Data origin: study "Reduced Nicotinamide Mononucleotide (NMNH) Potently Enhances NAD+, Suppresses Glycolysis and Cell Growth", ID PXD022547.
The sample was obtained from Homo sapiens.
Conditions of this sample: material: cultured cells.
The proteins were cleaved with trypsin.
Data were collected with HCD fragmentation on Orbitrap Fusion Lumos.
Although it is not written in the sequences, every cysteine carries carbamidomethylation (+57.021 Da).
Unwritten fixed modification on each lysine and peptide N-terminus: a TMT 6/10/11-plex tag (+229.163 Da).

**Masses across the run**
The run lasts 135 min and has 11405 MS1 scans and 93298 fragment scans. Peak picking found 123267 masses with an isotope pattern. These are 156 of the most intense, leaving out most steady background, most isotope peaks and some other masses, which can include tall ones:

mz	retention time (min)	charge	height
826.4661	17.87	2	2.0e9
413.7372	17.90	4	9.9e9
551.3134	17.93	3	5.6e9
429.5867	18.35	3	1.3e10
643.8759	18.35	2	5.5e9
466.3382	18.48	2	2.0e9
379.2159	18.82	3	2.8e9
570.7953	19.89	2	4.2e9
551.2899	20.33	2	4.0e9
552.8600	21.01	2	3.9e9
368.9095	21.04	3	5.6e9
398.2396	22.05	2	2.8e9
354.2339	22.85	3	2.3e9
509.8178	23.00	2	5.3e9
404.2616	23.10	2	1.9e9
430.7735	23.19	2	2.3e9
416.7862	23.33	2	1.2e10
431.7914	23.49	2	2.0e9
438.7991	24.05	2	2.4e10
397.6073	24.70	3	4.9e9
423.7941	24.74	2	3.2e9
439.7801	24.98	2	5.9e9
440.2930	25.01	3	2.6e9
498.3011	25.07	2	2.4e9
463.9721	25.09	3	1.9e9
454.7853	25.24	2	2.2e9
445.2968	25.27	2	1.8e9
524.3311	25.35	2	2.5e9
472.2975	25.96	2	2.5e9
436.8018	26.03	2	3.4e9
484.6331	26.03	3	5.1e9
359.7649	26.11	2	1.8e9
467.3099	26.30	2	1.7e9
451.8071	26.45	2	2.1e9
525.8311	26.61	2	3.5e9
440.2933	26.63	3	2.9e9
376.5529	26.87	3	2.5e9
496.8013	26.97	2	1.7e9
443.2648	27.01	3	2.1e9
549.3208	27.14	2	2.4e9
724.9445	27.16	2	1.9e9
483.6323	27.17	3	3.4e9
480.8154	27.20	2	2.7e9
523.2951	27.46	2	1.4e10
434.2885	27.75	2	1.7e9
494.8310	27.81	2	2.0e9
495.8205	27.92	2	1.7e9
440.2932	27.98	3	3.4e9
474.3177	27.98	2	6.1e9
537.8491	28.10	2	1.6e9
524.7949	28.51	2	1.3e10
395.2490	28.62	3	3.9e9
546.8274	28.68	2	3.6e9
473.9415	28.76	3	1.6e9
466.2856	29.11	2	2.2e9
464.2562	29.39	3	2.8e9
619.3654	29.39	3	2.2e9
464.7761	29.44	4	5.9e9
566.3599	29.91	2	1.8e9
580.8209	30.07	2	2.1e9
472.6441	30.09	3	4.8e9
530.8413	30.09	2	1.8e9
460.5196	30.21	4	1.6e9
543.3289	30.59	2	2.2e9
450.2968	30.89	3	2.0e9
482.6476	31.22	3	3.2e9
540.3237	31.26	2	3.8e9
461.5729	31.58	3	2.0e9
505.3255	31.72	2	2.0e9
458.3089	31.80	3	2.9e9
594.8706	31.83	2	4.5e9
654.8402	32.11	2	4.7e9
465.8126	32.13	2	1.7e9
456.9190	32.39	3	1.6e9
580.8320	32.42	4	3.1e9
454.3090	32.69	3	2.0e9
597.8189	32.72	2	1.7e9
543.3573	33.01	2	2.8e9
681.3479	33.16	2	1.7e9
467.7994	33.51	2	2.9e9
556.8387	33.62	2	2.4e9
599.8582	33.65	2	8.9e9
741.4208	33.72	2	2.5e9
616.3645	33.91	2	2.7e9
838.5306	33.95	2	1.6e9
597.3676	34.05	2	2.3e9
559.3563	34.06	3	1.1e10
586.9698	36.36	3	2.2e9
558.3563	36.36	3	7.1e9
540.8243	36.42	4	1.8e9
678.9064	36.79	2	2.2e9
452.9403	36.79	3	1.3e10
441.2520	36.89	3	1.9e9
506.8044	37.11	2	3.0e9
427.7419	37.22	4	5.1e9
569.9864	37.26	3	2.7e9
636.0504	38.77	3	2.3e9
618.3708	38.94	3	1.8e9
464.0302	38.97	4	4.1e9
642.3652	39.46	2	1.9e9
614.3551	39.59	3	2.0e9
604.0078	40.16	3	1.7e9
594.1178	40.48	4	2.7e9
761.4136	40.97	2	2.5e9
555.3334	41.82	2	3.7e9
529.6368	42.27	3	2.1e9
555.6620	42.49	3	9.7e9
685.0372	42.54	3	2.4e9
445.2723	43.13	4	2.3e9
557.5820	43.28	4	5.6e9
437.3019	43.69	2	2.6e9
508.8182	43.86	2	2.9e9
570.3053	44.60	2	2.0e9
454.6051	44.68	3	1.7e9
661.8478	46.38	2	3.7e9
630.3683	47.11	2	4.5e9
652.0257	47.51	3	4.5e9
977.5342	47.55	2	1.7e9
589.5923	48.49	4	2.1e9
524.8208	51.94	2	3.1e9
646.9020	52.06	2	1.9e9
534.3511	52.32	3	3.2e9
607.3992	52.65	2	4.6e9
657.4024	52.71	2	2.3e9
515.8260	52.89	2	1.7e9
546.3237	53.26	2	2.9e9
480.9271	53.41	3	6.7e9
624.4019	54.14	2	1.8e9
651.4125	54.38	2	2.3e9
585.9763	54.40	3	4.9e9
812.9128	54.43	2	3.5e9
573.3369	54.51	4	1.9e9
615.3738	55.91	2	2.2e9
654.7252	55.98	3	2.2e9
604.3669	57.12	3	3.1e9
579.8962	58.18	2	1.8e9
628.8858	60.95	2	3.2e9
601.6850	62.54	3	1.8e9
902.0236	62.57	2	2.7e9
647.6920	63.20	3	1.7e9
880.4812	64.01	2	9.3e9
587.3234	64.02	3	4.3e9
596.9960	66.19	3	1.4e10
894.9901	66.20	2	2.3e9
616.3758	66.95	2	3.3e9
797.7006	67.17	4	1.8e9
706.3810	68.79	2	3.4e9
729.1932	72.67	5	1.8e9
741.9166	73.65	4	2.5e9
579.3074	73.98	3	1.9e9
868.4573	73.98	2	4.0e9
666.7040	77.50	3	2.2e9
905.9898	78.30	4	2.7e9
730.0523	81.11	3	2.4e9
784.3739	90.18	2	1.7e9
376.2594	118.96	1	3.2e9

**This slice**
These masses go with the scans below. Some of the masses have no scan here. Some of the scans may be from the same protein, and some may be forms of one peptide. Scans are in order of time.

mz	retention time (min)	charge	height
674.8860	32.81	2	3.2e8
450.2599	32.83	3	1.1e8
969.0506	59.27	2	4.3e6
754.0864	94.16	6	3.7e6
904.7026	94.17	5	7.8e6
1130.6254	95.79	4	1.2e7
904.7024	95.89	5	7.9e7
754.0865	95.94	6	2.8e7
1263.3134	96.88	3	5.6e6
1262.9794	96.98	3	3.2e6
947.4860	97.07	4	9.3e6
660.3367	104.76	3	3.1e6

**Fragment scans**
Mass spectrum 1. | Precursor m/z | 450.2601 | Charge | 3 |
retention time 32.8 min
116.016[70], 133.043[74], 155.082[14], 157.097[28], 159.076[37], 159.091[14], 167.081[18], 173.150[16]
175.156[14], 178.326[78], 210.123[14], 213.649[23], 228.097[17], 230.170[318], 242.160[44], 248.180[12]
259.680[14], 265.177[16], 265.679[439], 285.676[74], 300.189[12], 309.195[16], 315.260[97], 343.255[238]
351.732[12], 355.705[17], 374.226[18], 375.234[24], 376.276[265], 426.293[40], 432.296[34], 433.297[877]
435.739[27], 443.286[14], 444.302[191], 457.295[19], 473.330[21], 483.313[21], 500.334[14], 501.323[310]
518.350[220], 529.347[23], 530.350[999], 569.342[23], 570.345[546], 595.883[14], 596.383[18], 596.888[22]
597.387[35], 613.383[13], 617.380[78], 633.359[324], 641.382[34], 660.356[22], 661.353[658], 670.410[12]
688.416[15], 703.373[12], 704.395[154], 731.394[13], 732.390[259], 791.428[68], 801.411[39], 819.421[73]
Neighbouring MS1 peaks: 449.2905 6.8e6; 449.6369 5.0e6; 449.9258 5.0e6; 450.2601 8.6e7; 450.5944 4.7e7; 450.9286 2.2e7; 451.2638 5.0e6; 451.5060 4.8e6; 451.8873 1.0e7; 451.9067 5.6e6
Ranked matches:
1. ITGCASPGK (confidence 0.99)
From: T-complex protein 1 subunit delta (CCT4, P50991)
Identified fragments: 133.043 imm. C(cam), 155.082 PG internal, 159.076 TG internal, 230.170 whole tag, 265.679 y3^2, 300.189 y4-H2O^2, 309.195 y4^2, 315.260 a1, 343.255 b1, 376.276 y1, 426.293 b2-H2O, 433.297 y2, 444.302 b2, 473.330 a3, 483.313 b3-H2O, 501.323 b3, 530.350 y3, 617.380 y4, 633.359 a4, 661.353 b4, 670.410 y5-H2O, 688.416 y5, 704.395 a5, 732.390 b5, 791.428 a6, 801.411 b6-H2O, 819.421 b6

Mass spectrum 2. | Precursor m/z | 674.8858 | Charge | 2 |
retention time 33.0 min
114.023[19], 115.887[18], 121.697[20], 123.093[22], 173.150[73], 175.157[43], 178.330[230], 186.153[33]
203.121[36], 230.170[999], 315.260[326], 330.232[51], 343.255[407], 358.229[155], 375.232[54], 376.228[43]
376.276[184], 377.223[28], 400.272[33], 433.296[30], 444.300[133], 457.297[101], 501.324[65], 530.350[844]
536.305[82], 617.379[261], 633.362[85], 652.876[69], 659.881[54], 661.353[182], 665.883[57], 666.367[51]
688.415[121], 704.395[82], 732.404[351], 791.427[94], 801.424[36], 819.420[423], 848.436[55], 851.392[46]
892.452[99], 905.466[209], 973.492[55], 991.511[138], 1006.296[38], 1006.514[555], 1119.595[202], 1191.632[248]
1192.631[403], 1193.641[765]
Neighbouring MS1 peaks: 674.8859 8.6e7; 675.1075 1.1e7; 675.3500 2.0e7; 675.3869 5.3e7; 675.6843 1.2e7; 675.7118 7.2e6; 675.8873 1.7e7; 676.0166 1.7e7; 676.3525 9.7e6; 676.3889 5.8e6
The same neutral mass as scan 1, at another charge and at about the same time. Recurring here: scan 1's b3, b4, b6, y1, y2, y3, y4 and y5.
Ranked matches:
1. ITGCASPGK (confidence 0.99)
From: T-complex protein 1 subunit delta (CCT4, P50991)
Identified fragments: 230.170 whole tag, 315.260 a1, 343.255 b1, 376.276 y1, 433.296 y2, 444.300 b2, 501.324 b3, 530.350 y3, 617.379 y4, 633.362 a4, 661.353 b4, 665.883 precursor-H2O^2, 666.367 precursor-NH3^2, 688.415 y5, 791.427 a6, 819.420 b6, 848.436 y6, 905.466 y7, 973.492 b8, 1006.514 y8

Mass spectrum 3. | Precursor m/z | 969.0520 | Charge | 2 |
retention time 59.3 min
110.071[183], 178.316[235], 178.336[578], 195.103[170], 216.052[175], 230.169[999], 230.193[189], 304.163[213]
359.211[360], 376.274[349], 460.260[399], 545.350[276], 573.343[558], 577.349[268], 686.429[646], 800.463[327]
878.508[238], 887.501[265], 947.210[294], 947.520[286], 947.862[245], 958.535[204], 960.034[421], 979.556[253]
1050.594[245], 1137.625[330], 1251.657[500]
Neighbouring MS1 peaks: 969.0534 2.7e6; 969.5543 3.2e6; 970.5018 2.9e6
Ranked matches:
1. ETLLNSATTSLNSK (confidence 0.99)
From: T-complex protein 1 subunit delta (CCT4, P50991)
Identified fragments: 230.169 whole tag, 359.211 b1, 376.274 y1, 460.260 b2, 545.350 a3, 573.343 b3, 577.349 y3, 686.429 b4, 800.463 b5, 878.508 y6, 887.501 b6, 958.535 b7, 960.034 precursor-H2O^2, 979.556 y7, 1050.594 y8, 1137.625 y9, 1251.657 y10

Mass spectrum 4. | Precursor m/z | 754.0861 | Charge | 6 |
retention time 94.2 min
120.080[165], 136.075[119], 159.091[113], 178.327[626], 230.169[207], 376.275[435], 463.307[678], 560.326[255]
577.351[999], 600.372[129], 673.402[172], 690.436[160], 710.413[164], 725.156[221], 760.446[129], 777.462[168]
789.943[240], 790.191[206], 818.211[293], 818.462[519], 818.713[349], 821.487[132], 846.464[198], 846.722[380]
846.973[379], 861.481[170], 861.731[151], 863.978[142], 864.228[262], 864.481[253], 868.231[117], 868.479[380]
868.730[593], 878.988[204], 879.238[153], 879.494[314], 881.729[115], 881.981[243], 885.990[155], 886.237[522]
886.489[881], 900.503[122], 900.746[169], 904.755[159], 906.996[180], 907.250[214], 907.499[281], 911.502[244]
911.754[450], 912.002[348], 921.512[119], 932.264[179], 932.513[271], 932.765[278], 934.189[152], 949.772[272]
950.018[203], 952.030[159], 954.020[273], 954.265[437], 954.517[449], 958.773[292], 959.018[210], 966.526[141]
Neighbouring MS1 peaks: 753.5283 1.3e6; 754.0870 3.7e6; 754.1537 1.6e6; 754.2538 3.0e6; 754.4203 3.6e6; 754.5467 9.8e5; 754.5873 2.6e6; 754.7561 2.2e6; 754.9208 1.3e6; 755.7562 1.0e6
Ranked matches:
1. ALEKGIEILTDMSRPVELSDRETLLNSATTSLNSK (confidence 0.90)
From: T-complex protein 1 subunit delta (CCT4, P50991)
Identified fragments: 230.169 whole tag, 376.275 y1, 463.307 y2, 560.326 y3-NH3, 577.351 y3, 600.372 b7^2, 673.402 y4-NH3, 690.436 y4, 760.446 y5-NH3, 777.462 y5, 789.943 y13^2, 821.487 b11^2, 861.481 y6-NH3, 921.512 b13-H2O^2, 932.513 y15^2

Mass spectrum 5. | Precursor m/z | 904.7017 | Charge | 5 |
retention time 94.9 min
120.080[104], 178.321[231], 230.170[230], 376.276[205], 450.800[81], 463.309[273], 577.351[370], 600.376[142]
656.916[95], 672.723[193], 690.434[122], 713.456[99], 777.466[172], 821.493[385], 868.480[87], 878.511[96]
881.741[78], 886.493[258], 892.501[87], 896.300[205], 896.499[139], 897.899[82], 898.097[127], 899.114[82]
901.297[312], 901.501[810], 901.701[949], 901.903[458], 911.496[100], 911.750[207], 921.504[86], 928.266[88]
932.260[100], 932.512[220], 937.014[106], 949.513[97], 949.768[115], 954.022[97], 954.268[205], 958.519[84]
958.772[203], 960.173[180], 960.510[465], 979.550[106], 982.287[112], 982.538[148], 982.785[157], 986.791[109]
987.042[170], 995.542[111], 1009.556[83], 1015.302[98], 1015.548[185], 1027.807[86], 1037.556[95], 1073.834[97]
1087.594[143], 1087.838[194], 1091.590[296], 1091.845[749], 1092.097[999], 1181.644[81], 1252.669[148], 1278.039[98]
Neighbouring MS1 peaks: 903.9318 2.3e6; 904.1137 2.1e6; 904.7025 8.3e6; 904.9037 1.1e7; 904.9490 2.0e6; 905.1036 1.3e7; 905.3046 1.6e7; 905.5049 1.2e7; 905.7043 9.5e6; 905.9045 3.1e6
Same neutral mass as scan 4, in a different charge state. Shared peaks include scan 4's b7^2, b11^2, y1, y2, y3, y4, y5 and y15^2.
Ranked matches:
1. ALEKGIEILTDMSRPVELSDRETLLNSATTSLNSK (confidence 0.90)
From: T-complex protein 1 subunit delta (CCT4, P50991)
Identified fragments: 230.170 whole tag, 376.276 y1, 450.800 b4^2, 463.309 y2, 577.351 y3, 600.376 b7^2, 656.916 b8^2, 672.723 b14^3, 690.434 y4, 713.456 b9^2, 777.466 y5, 821.493 b11^2, 878.511 y6, 901.297 precursor-NH3^5, 901.501 precursor-NH3^5 iso1, 901.701 precursor-NH3^5 iso2, 901.903 precursor-NH3^5 iso3, 932.512 y15^2, 960.173 y24^3, 960.510 y24^3 iso1, 979.550 y7, 1252.669 y21^2

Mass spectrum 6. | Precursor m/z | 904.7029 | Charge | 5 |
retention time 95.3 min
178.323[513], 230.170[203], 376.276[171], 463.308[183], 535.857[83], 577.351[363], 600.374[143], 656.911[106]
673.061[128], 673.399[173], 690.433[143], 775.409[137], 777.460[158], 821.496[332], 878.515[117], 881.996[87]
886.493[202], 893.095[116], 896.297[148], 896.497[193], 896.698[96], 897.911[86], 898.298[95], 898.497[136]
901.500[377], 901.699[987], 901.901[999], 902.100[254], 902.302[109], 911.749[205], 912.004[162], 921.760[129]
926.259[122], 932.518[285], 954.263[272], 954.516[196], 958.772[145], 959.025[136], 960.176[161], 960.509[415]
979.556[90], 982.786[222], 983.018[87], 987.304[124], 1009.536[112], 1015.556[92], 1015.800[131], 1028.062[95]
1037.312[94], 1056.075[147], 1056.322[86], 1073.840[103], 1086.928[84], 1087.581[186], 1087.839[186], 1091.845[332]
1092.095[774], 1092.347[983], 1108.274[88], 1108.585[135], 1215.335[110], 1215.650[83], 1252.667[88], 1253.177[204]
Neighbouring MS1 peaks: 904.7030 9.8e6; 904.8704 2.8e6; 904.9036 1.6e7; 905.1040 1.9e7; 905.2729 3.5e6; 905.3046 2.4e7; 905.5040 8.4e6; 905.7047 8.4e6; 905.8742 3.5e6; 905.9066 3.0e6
Same neutral mass as scan 4, at another charge. Recurring here: scan 4's b7^2, b11^2, y1, y2, y3, y4, y5 and y15^2.
Ranked matches:
1. ALEKGIEILTDMSRPVELSDRETLLNSATTSLNSK (confidence 0.90)
From: T-complex protein 1 subunit delta (CCT4, P50991)
Identified fragments: 230.170 whole tag, 376.276 y1, 463.308 y2, 535.857 b6^2, 577.351 y3, 600.374 b7^2, 656.911 b8^2, 673.399 y4-NH3, 690.433 y4, 777.460 y5, 821.496 b11^2, 878.515 y6, 932.518 y15^2, 960.176 y24^3, 960.509 y24^3 iso1, 979.556 y7, 1252.667 y21^2, 1253.177 y21^2 iso1

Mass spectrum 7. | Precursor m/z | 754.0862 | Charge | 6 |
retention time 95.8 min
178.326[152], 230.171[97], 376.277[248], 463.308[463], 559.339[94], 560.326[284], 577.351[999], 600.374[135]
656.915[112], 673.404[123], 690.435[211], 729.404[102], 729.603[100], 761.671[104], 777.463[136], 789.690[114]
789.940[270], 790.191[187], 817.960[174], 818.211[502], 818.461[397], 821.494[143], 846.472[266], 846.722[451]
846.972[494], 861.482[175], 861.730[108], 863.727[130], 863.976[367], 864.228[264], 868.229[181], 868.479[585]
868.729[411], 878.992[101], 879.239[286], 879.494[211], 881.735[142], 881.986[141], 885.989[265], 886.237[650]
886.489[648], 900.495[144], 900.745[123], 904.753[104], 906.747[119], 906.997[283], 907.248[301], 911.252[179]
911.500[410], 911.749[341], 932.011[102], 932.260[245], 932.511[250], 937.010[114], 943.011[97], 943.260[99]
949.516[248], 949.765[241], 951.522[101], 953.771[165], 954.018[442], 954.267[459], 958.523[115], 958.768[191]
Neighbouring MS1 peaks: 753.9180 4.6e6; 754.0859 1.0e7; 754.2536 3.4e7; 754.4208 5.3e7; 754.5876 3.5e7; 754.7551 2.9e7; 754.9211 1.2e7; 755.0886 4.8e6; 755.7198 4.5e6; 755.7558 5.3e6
Same precursor as scan 4, but 2 min later. Shared peaks include that scan's b7^2, b11^2, y1, y2, y3, y4 and y5.
Ranked matches:
1. ALEKGIEILTDMSRPVELSDRETLLNSATTSLNSK (confidence 0.90)
From: T-complex protein 1 subunit delta (CCT4, P50991)
Identified fragments: 230.171 whole tag, 376.277 y1, 463.308 y2, 559.339 y3-H2O, 560.326 y3-NH3, 577.351 y3, 600.374 b7^2, 656.915 b8^2, 673.404 y4-NH3, 690.435 y4, 777.463 y5, 821.494 b11^2, 861.482 y6-NH3

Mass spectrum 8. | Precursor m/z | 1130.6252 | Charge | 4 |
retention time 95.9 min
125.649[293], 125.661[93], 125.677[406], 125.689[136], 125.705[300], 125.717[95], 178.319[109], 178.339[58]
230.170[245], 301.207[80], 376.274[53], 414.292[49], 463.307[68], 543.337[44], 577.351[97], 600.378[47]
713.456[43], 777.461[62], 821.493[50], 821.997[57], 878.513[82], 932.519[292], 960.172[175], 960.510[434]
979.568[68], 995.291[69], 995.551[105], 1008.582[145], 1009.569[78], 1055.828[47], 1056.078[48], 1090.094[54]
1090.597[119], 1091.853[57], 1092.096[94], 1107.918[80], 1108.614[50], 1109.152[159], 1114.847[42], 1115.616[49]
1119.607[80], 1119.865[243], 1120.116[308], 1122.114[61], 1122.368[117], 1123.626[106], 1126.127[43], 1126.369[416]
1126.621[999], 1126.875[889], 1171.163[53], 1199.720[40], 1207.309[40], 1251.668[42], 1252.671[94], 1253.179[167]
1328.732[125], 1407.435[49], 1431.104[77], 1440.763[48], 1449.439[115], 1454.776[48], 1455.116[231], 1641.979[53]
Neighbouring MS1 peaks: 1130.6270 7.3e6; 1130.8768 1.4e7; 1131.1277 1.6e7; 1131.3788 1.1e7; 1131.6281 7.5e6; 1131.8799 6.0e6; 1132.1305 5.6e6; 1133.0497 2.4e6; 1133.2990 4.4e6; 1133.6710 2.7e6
The same neutral mass as scan 5, at another charge. Shared peaks include that scan's y2, y3, y5, y6, y7, y15^2, y21^2 and y24^3.
Ranked matches:
1. ALEKGIEILTDMSRPVELSDRETLLNSATTSLNSK (confidence 0.99)
From: T-complex protein 1 subunit delta (CCT4, P50991)
Identified fragments: 230.170 whole tag, 301.207 b1, 376.274 y1, 414.292 b2, 463.307 y2, 543.337 b3, 577.351 y3, 600.378 b7^2, 713.456 b9^2, 777.461 y5, 821.493 b11^2, 821.997 b11^2 iso1, 878.513 y6, 932.519 y15^2, 960.172 y24^3, 960.510 y24^3 iso1, 979.568 y7, 1008.582 b14^2, 1090.094 y18^2, 1090.597 y18^2 iso1, 1119.607 y9-H2O, 1126.127 precursor-H2O^4, 1126.369 precursor-NH3^4, 1126.621 precursor-NH3^4 iso1, 1126.875 precursor-NH3^4 iso2, 1171.163 b17^2, 1207.309 y31^3, 1251.668 y10, 1252.671 y21^2, 1253.179 y21^2 iso1, 1328.732 b20^2, 1641.979 b11

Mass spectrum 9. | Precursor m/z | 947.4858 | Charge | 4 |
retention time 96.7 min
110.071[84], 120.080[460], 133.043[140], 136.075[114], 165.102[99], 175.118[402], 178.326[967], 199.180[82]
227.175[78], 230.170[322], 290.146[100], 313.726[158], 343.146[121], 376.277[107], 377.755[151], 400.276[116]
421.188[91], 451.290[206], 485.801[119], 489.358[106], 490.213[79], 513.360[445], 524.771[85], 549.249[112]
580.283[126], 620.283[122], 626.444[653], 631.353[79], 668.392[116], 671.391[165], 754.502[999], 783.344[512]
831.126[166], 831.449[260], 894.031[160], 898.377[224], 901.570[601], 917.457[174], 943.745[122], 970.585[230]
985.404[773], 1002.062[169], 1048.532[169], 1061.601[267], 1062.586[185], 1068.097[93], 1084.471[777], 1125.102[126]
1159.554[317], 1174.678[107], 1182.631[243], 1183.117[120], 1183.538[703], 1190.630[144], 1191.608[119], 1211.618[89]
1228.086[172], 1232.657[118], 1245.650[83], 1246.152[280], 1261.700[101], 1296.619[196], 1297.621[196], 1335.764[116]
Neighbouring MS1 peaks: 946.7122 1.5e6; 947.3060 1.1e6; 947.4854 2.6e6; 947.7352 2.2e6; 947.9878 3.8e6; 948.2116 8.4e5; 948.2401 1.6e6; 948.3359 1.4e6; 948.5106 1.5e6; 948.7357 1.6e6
Ranked matches:
1. IGLIQFCLSAPKTDMDNQIVVSDYAQMDR (confidence 0.99)
From: T-complex protein 1 subunit delta (CCT4, P50991)
Identified fragments: 120.080 imm. F, 133.043 imm. C(cam), 136.075 imm. Y, 175.118 y1, 199.180 LI-CO internal, 227.175 LI internal, 230.170 whole tag, 290.146 y2, 400.276 b2, 421.188 y3, 513.360 b3, 549.249 y4, 620.283 y5, 626.444 b4, 671.391 PKTD internal, 754.502 b5, 783.344 y6, 894.031 b12^2, 898.377 y7, 901.570 b6, 917.457 PKTDMD internal, 985.404 y8, 1002.062 b14^2, 1061.601 b7, 1084.471 y9, 1125.102 b16^2, 1174.678 b8, 1183.538 y10, 1228.086 y19^2, 1246.152 b18^2, 1261.700 b9, 1296.619 y11, 1297.621 y11 iso1

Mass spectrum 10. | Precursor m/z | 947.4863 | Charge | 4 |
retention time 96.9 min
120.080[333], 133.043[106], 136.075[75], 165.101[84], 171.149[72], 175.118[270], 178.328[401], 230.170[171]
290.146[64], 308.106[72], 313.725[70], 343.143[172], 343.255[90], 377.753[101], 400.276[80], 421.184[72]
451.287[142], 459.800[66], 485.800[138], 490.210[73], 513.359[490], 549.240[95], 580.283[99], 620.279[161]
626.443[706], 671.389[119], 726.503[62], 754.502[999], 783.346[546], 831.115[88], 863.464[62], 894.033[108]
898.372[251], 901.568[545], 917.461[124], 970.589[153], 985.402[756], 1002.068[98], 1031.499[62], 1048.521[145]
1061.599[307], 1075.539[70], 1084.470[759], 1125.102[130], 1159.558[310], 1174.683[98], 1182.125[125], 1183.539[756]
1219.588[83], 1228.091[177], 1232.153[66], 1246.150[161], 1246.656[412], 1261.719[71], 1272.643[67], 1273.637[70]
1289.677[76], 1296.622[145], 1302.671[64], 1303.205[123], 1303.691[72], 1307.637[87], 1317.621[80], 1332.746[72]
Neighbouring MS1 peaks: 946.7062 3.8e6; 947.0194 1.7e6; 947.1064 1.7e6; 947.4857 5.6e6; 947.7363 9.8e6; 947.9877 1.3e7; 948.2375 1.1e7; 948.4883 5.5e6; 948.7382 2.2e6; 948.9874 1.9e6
Same precursor as scan 9 and at about the same time. Shared peaks include scan 9's y5, y6, y7, y8, y9, y10, y11 and y19^2.
Ranked matches:
1. IGLIQFCLSAPKTDMDNQIVVSDYAQMDR (confidence 0.99)
From: T-complex protein 1 subunit delta (CCT4, P50991)
Identified fragments: 120.080 imm. F, 133.043 imm. C(cam), 136.075 imm. Y, 175.118 y1, 230.170 whole tag, 290.146 y2, 308.106 FC internal, 343.255 b1, 400.276 b2, 421.184 y3, 513.359 b3, 549.240 y4, 620.279 y5, 626.443 b4, 671.389 PKTD internal, 726.503 a5, 754.502 b5, 783.346 y6, 894.033 b12^2, 898.372 y7, 901.568 b6, 917.461 PKTDMD internal, 985.402 y8, 1002.068 b14^2, 1061.599 b7, 1084.470 y9, 1125.102 b16^2, 1174.683 b8, 1182.125 b17^2, 1183.539 y10, 1219.588 y19-NH3^2, 1228.091 y19^2, 1246.150 b18^2, 1246.656 b18^2 iso1, 1261.719 b9, 1296.622 y11, 1332.746 b10

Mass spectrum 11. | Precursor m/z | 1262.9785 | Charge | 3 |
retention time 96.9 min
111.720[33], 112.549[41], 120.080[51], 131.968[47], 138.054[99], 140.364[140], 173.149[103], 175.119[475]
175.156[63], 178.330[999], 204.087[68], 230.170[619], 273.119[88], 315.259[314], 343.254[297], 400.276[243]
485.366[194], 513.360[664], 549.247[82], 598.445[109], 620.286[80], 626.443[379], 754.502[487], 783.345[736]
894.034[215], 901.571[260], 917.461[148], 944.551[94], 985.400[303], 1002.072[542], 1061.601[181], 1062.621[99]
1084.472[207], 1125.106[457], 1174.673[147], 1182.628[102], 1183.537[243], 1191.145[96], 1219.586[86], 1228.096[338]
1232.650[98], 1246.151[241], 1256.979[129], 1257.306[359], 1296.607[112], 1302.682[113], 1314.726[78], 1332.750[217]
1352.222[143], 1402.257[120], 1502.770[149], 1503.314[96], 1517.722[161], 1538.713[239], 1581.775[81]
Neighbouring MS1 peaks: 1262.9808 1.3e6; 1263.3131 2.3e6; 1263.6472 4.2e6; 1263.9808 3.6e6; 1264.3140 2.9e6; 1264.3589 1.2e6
The same neutral mass as scan 9, at another charge and at about the same time. The peaks in common include scan 9's y4, y5, y6, y8, y9, y10, y11 and y19^2.
Ranked matches:
1. IGLIQFCLSAPKTDMDNQIVVSDYAQMDR (confidence 0.99)
From: T-complex protein 1 subunit delta (CCT4, P50991)
Identified fragments: 120.080 imm. F, 175.119 y1, 230.170 whole tag, 273.119 y2-NH3, 315.259 a1, 343.254 b1, 400.276 b2, 485.366 a3, 513.360 b3, 549.247 y4, 598.445 a4, 620.286 y5, 626.443 b4, 754.502 b5, 783.345 y6, 894.034 b12^2, 901.571 b6, 917.461 PKTDMD internal, 944.551 b13^2, 985.400 y8, 1002.072 b14^2, 1061.601 b7, 1084.472 y9, 1125.106 b16^2, 1174.673 b8, 1183.537 y10, 1219.586 y19-NH3^2, 1228.096 y19^2, 1246.151 b18^2, 1256.979 precursor-H2O^3, 1257.306 precursor-NH3^3, 1296.607 y11, 1302.682 b19^2, 1314.726 b10-H2O, 1332.750 b10, 1352.222 b20^2, 1538.713 y13

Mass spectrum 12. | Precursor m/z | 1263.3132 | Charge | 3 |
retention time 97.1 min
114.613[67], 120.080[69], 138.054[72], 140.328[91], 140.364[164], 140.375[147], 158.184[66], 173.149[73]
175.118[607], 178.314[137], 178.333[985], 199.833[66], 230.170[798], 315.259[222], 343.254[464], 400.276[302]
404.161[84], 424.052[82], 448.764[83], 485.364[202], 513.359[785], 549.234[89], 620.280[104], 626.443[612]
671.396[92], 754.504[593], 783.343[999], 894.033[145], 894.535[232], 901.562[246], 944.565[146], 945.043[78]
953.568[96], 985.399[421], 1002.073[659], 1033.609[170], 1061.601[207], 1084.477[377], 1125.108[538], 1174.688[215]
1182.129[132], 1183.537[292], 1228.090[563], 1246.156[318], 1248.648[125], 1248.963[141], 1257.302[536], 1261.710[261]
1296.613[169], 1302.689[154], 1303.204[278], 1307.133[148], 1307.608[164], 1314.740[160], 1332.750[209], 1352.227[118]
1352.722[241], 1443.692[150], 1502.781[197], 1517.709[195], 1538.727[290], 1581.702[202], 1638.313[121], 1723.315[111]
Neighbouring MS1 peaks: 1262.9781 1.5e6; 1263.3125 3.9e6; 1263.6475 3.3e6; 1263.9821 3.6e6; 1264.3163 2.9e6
Ranked matches:
1. IGLIQFCLSAPKTDMDNQIVVSDYAQMDR picked at isotope +1 (confidence 0.99)
From: T-complex protein 1 subunit delta (CCT4, P50991)
Identified fragments: 120.080 imm. F, 175.118 y1, 230.170 whole tag, 315.259 a1, 343.254 b1, 400.276 b2, 404.161 y3-NH3, 485.364 a3, 513.359 b3, 620.280 y5, 626.443 b4, 671.396 PKTD internal, 754.504 b5, 783.343 y6, 894.033 b12^2, 894.535 b12^2 iso1, 901.562 b6, 944.565 b13^2, 985.399 y8, 1002.073 b14^2, 1033.609 a7, 1061.601 b7, 1084.477 y9, 1125.108 b16^2, 1174.688 b8, 1182.129 b17^2, 1183.537 y10, 1228.090 y19^2, 1246.156 b18^2, 1257.302 precursor-NH3^3, 1261.710 b9, 1296.613 y11, 1302.689 b19^2, 1307.133 y21^2, 1314.740 b10-H2O, 1332.750 b10, 1352.227 b20^2, 1352.722 b20^2 iso1, 1443.692 y23^2, 1502.781 b23^2, 1538.727 y13

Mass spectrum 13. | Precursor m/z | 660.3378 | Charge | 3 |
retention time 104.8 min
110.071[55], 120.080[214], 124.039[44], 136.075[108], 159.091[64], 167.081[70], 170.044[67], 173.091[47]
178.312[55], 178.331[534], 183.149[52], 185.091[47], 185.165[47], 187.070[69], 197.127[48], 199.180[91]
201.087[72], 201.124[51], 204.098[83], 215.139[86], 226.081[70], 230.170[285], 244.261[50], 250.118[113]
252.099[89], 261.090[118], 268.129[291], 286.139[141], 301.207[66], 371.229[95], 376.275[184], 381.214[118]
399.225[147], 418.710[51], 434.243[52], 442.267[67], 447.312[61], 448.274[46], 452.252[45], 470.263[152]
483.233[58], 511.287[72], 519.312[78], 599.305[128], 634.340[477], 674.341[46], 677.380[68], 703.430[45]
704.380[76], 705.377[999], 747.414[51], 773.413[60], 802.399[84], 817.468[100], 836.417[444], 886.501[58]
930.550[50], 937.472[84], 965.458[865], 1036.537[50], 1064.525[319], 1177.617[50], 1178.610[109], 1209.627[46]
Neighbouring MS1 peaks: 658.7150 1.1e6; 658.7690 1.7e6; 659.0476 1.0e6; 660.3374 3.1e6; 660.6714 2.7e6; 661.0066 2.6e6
Ranked matches:
1. AFADAMEVIPSTLAENA (confidence 0.99)
From: T-complex protein 1 subunit delta (CCT4, P50991)
Identified fragments: 120.080 imm. F, 167.081 PS-H2O internal, 173.091 AE-CO internal, 185.091 PS internal, 187.070 y2-NH3, 197.127 TL-H2O internal, 201.087 AE internal, 204.098 y2, 215.139 TL internal, 230.170 whole tag, 261.090 ME internal, 268.129 PST-H2O internal, 286.139 PST internal, 301.207 b1, 399.225 IPST internal, 448.274 b2, 470.263 PSTLA internal, 519.312 b3, 599.305 PSTLAE internal, 634.340 b4, 677.380 a5, 705.377 b5, 802.399 y8, 836.417 b6, 965.458 b7, 1036.537 a8, 1064.525 b8, 1177.617 b9

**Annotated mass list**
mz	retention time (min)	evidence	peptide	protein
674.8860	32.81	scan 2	ITGCASPGK	CCT4
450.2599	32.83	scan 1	ITGCASPGK	CCT4
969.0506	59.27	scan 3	ETLLNSATTSLNSK	CCT4
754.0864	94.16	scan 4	ALEKGIEILTDMSRPVELSDRETLLNSATTSLNSK	CCT4
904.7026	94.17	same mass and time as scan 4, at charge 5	ALEKGIEILTDMSRPVELSDRETLLNSATTSLNSK	CCT4
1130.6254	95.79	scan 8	ALEKGIEILTDMSRPVELSDRETLLNSATTSLNSK	CCT4
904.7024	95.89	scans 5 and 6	ALEKGIEILTDMSRPVELSDRETLLNSATTSLNSK	CCT4
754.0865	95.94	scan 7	ALEKGIEILTDMSRPVELSDRETLLNSATTSLNSK	CCT4
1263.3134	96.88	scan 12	IGLIQFCLSAPKTDMDNQIVVSDYAQMDR picked at isotope +1	CCT4
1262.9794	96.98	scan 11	IGLIQFCLSAPKTDMDNQIVVSDYAQMDR	CCT4
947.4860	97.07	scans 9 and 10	IGLIQFCLSAPKTDMDNQIVVSDYAQMDR	CCT4
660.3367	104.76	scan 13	AFADAMEVIPSTLAENA	CCT4

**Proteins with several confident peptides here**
- Scans 1, 2, 3, 4, 5, 6, 7, 8, 9, 10, 11, 12 and 13: 5 peptides of T-complex protein 1 subunit delta (CCT4, P50991). These scans cover residues 140-174, 246-274, 376-384 and 453-469 of its 539 residues.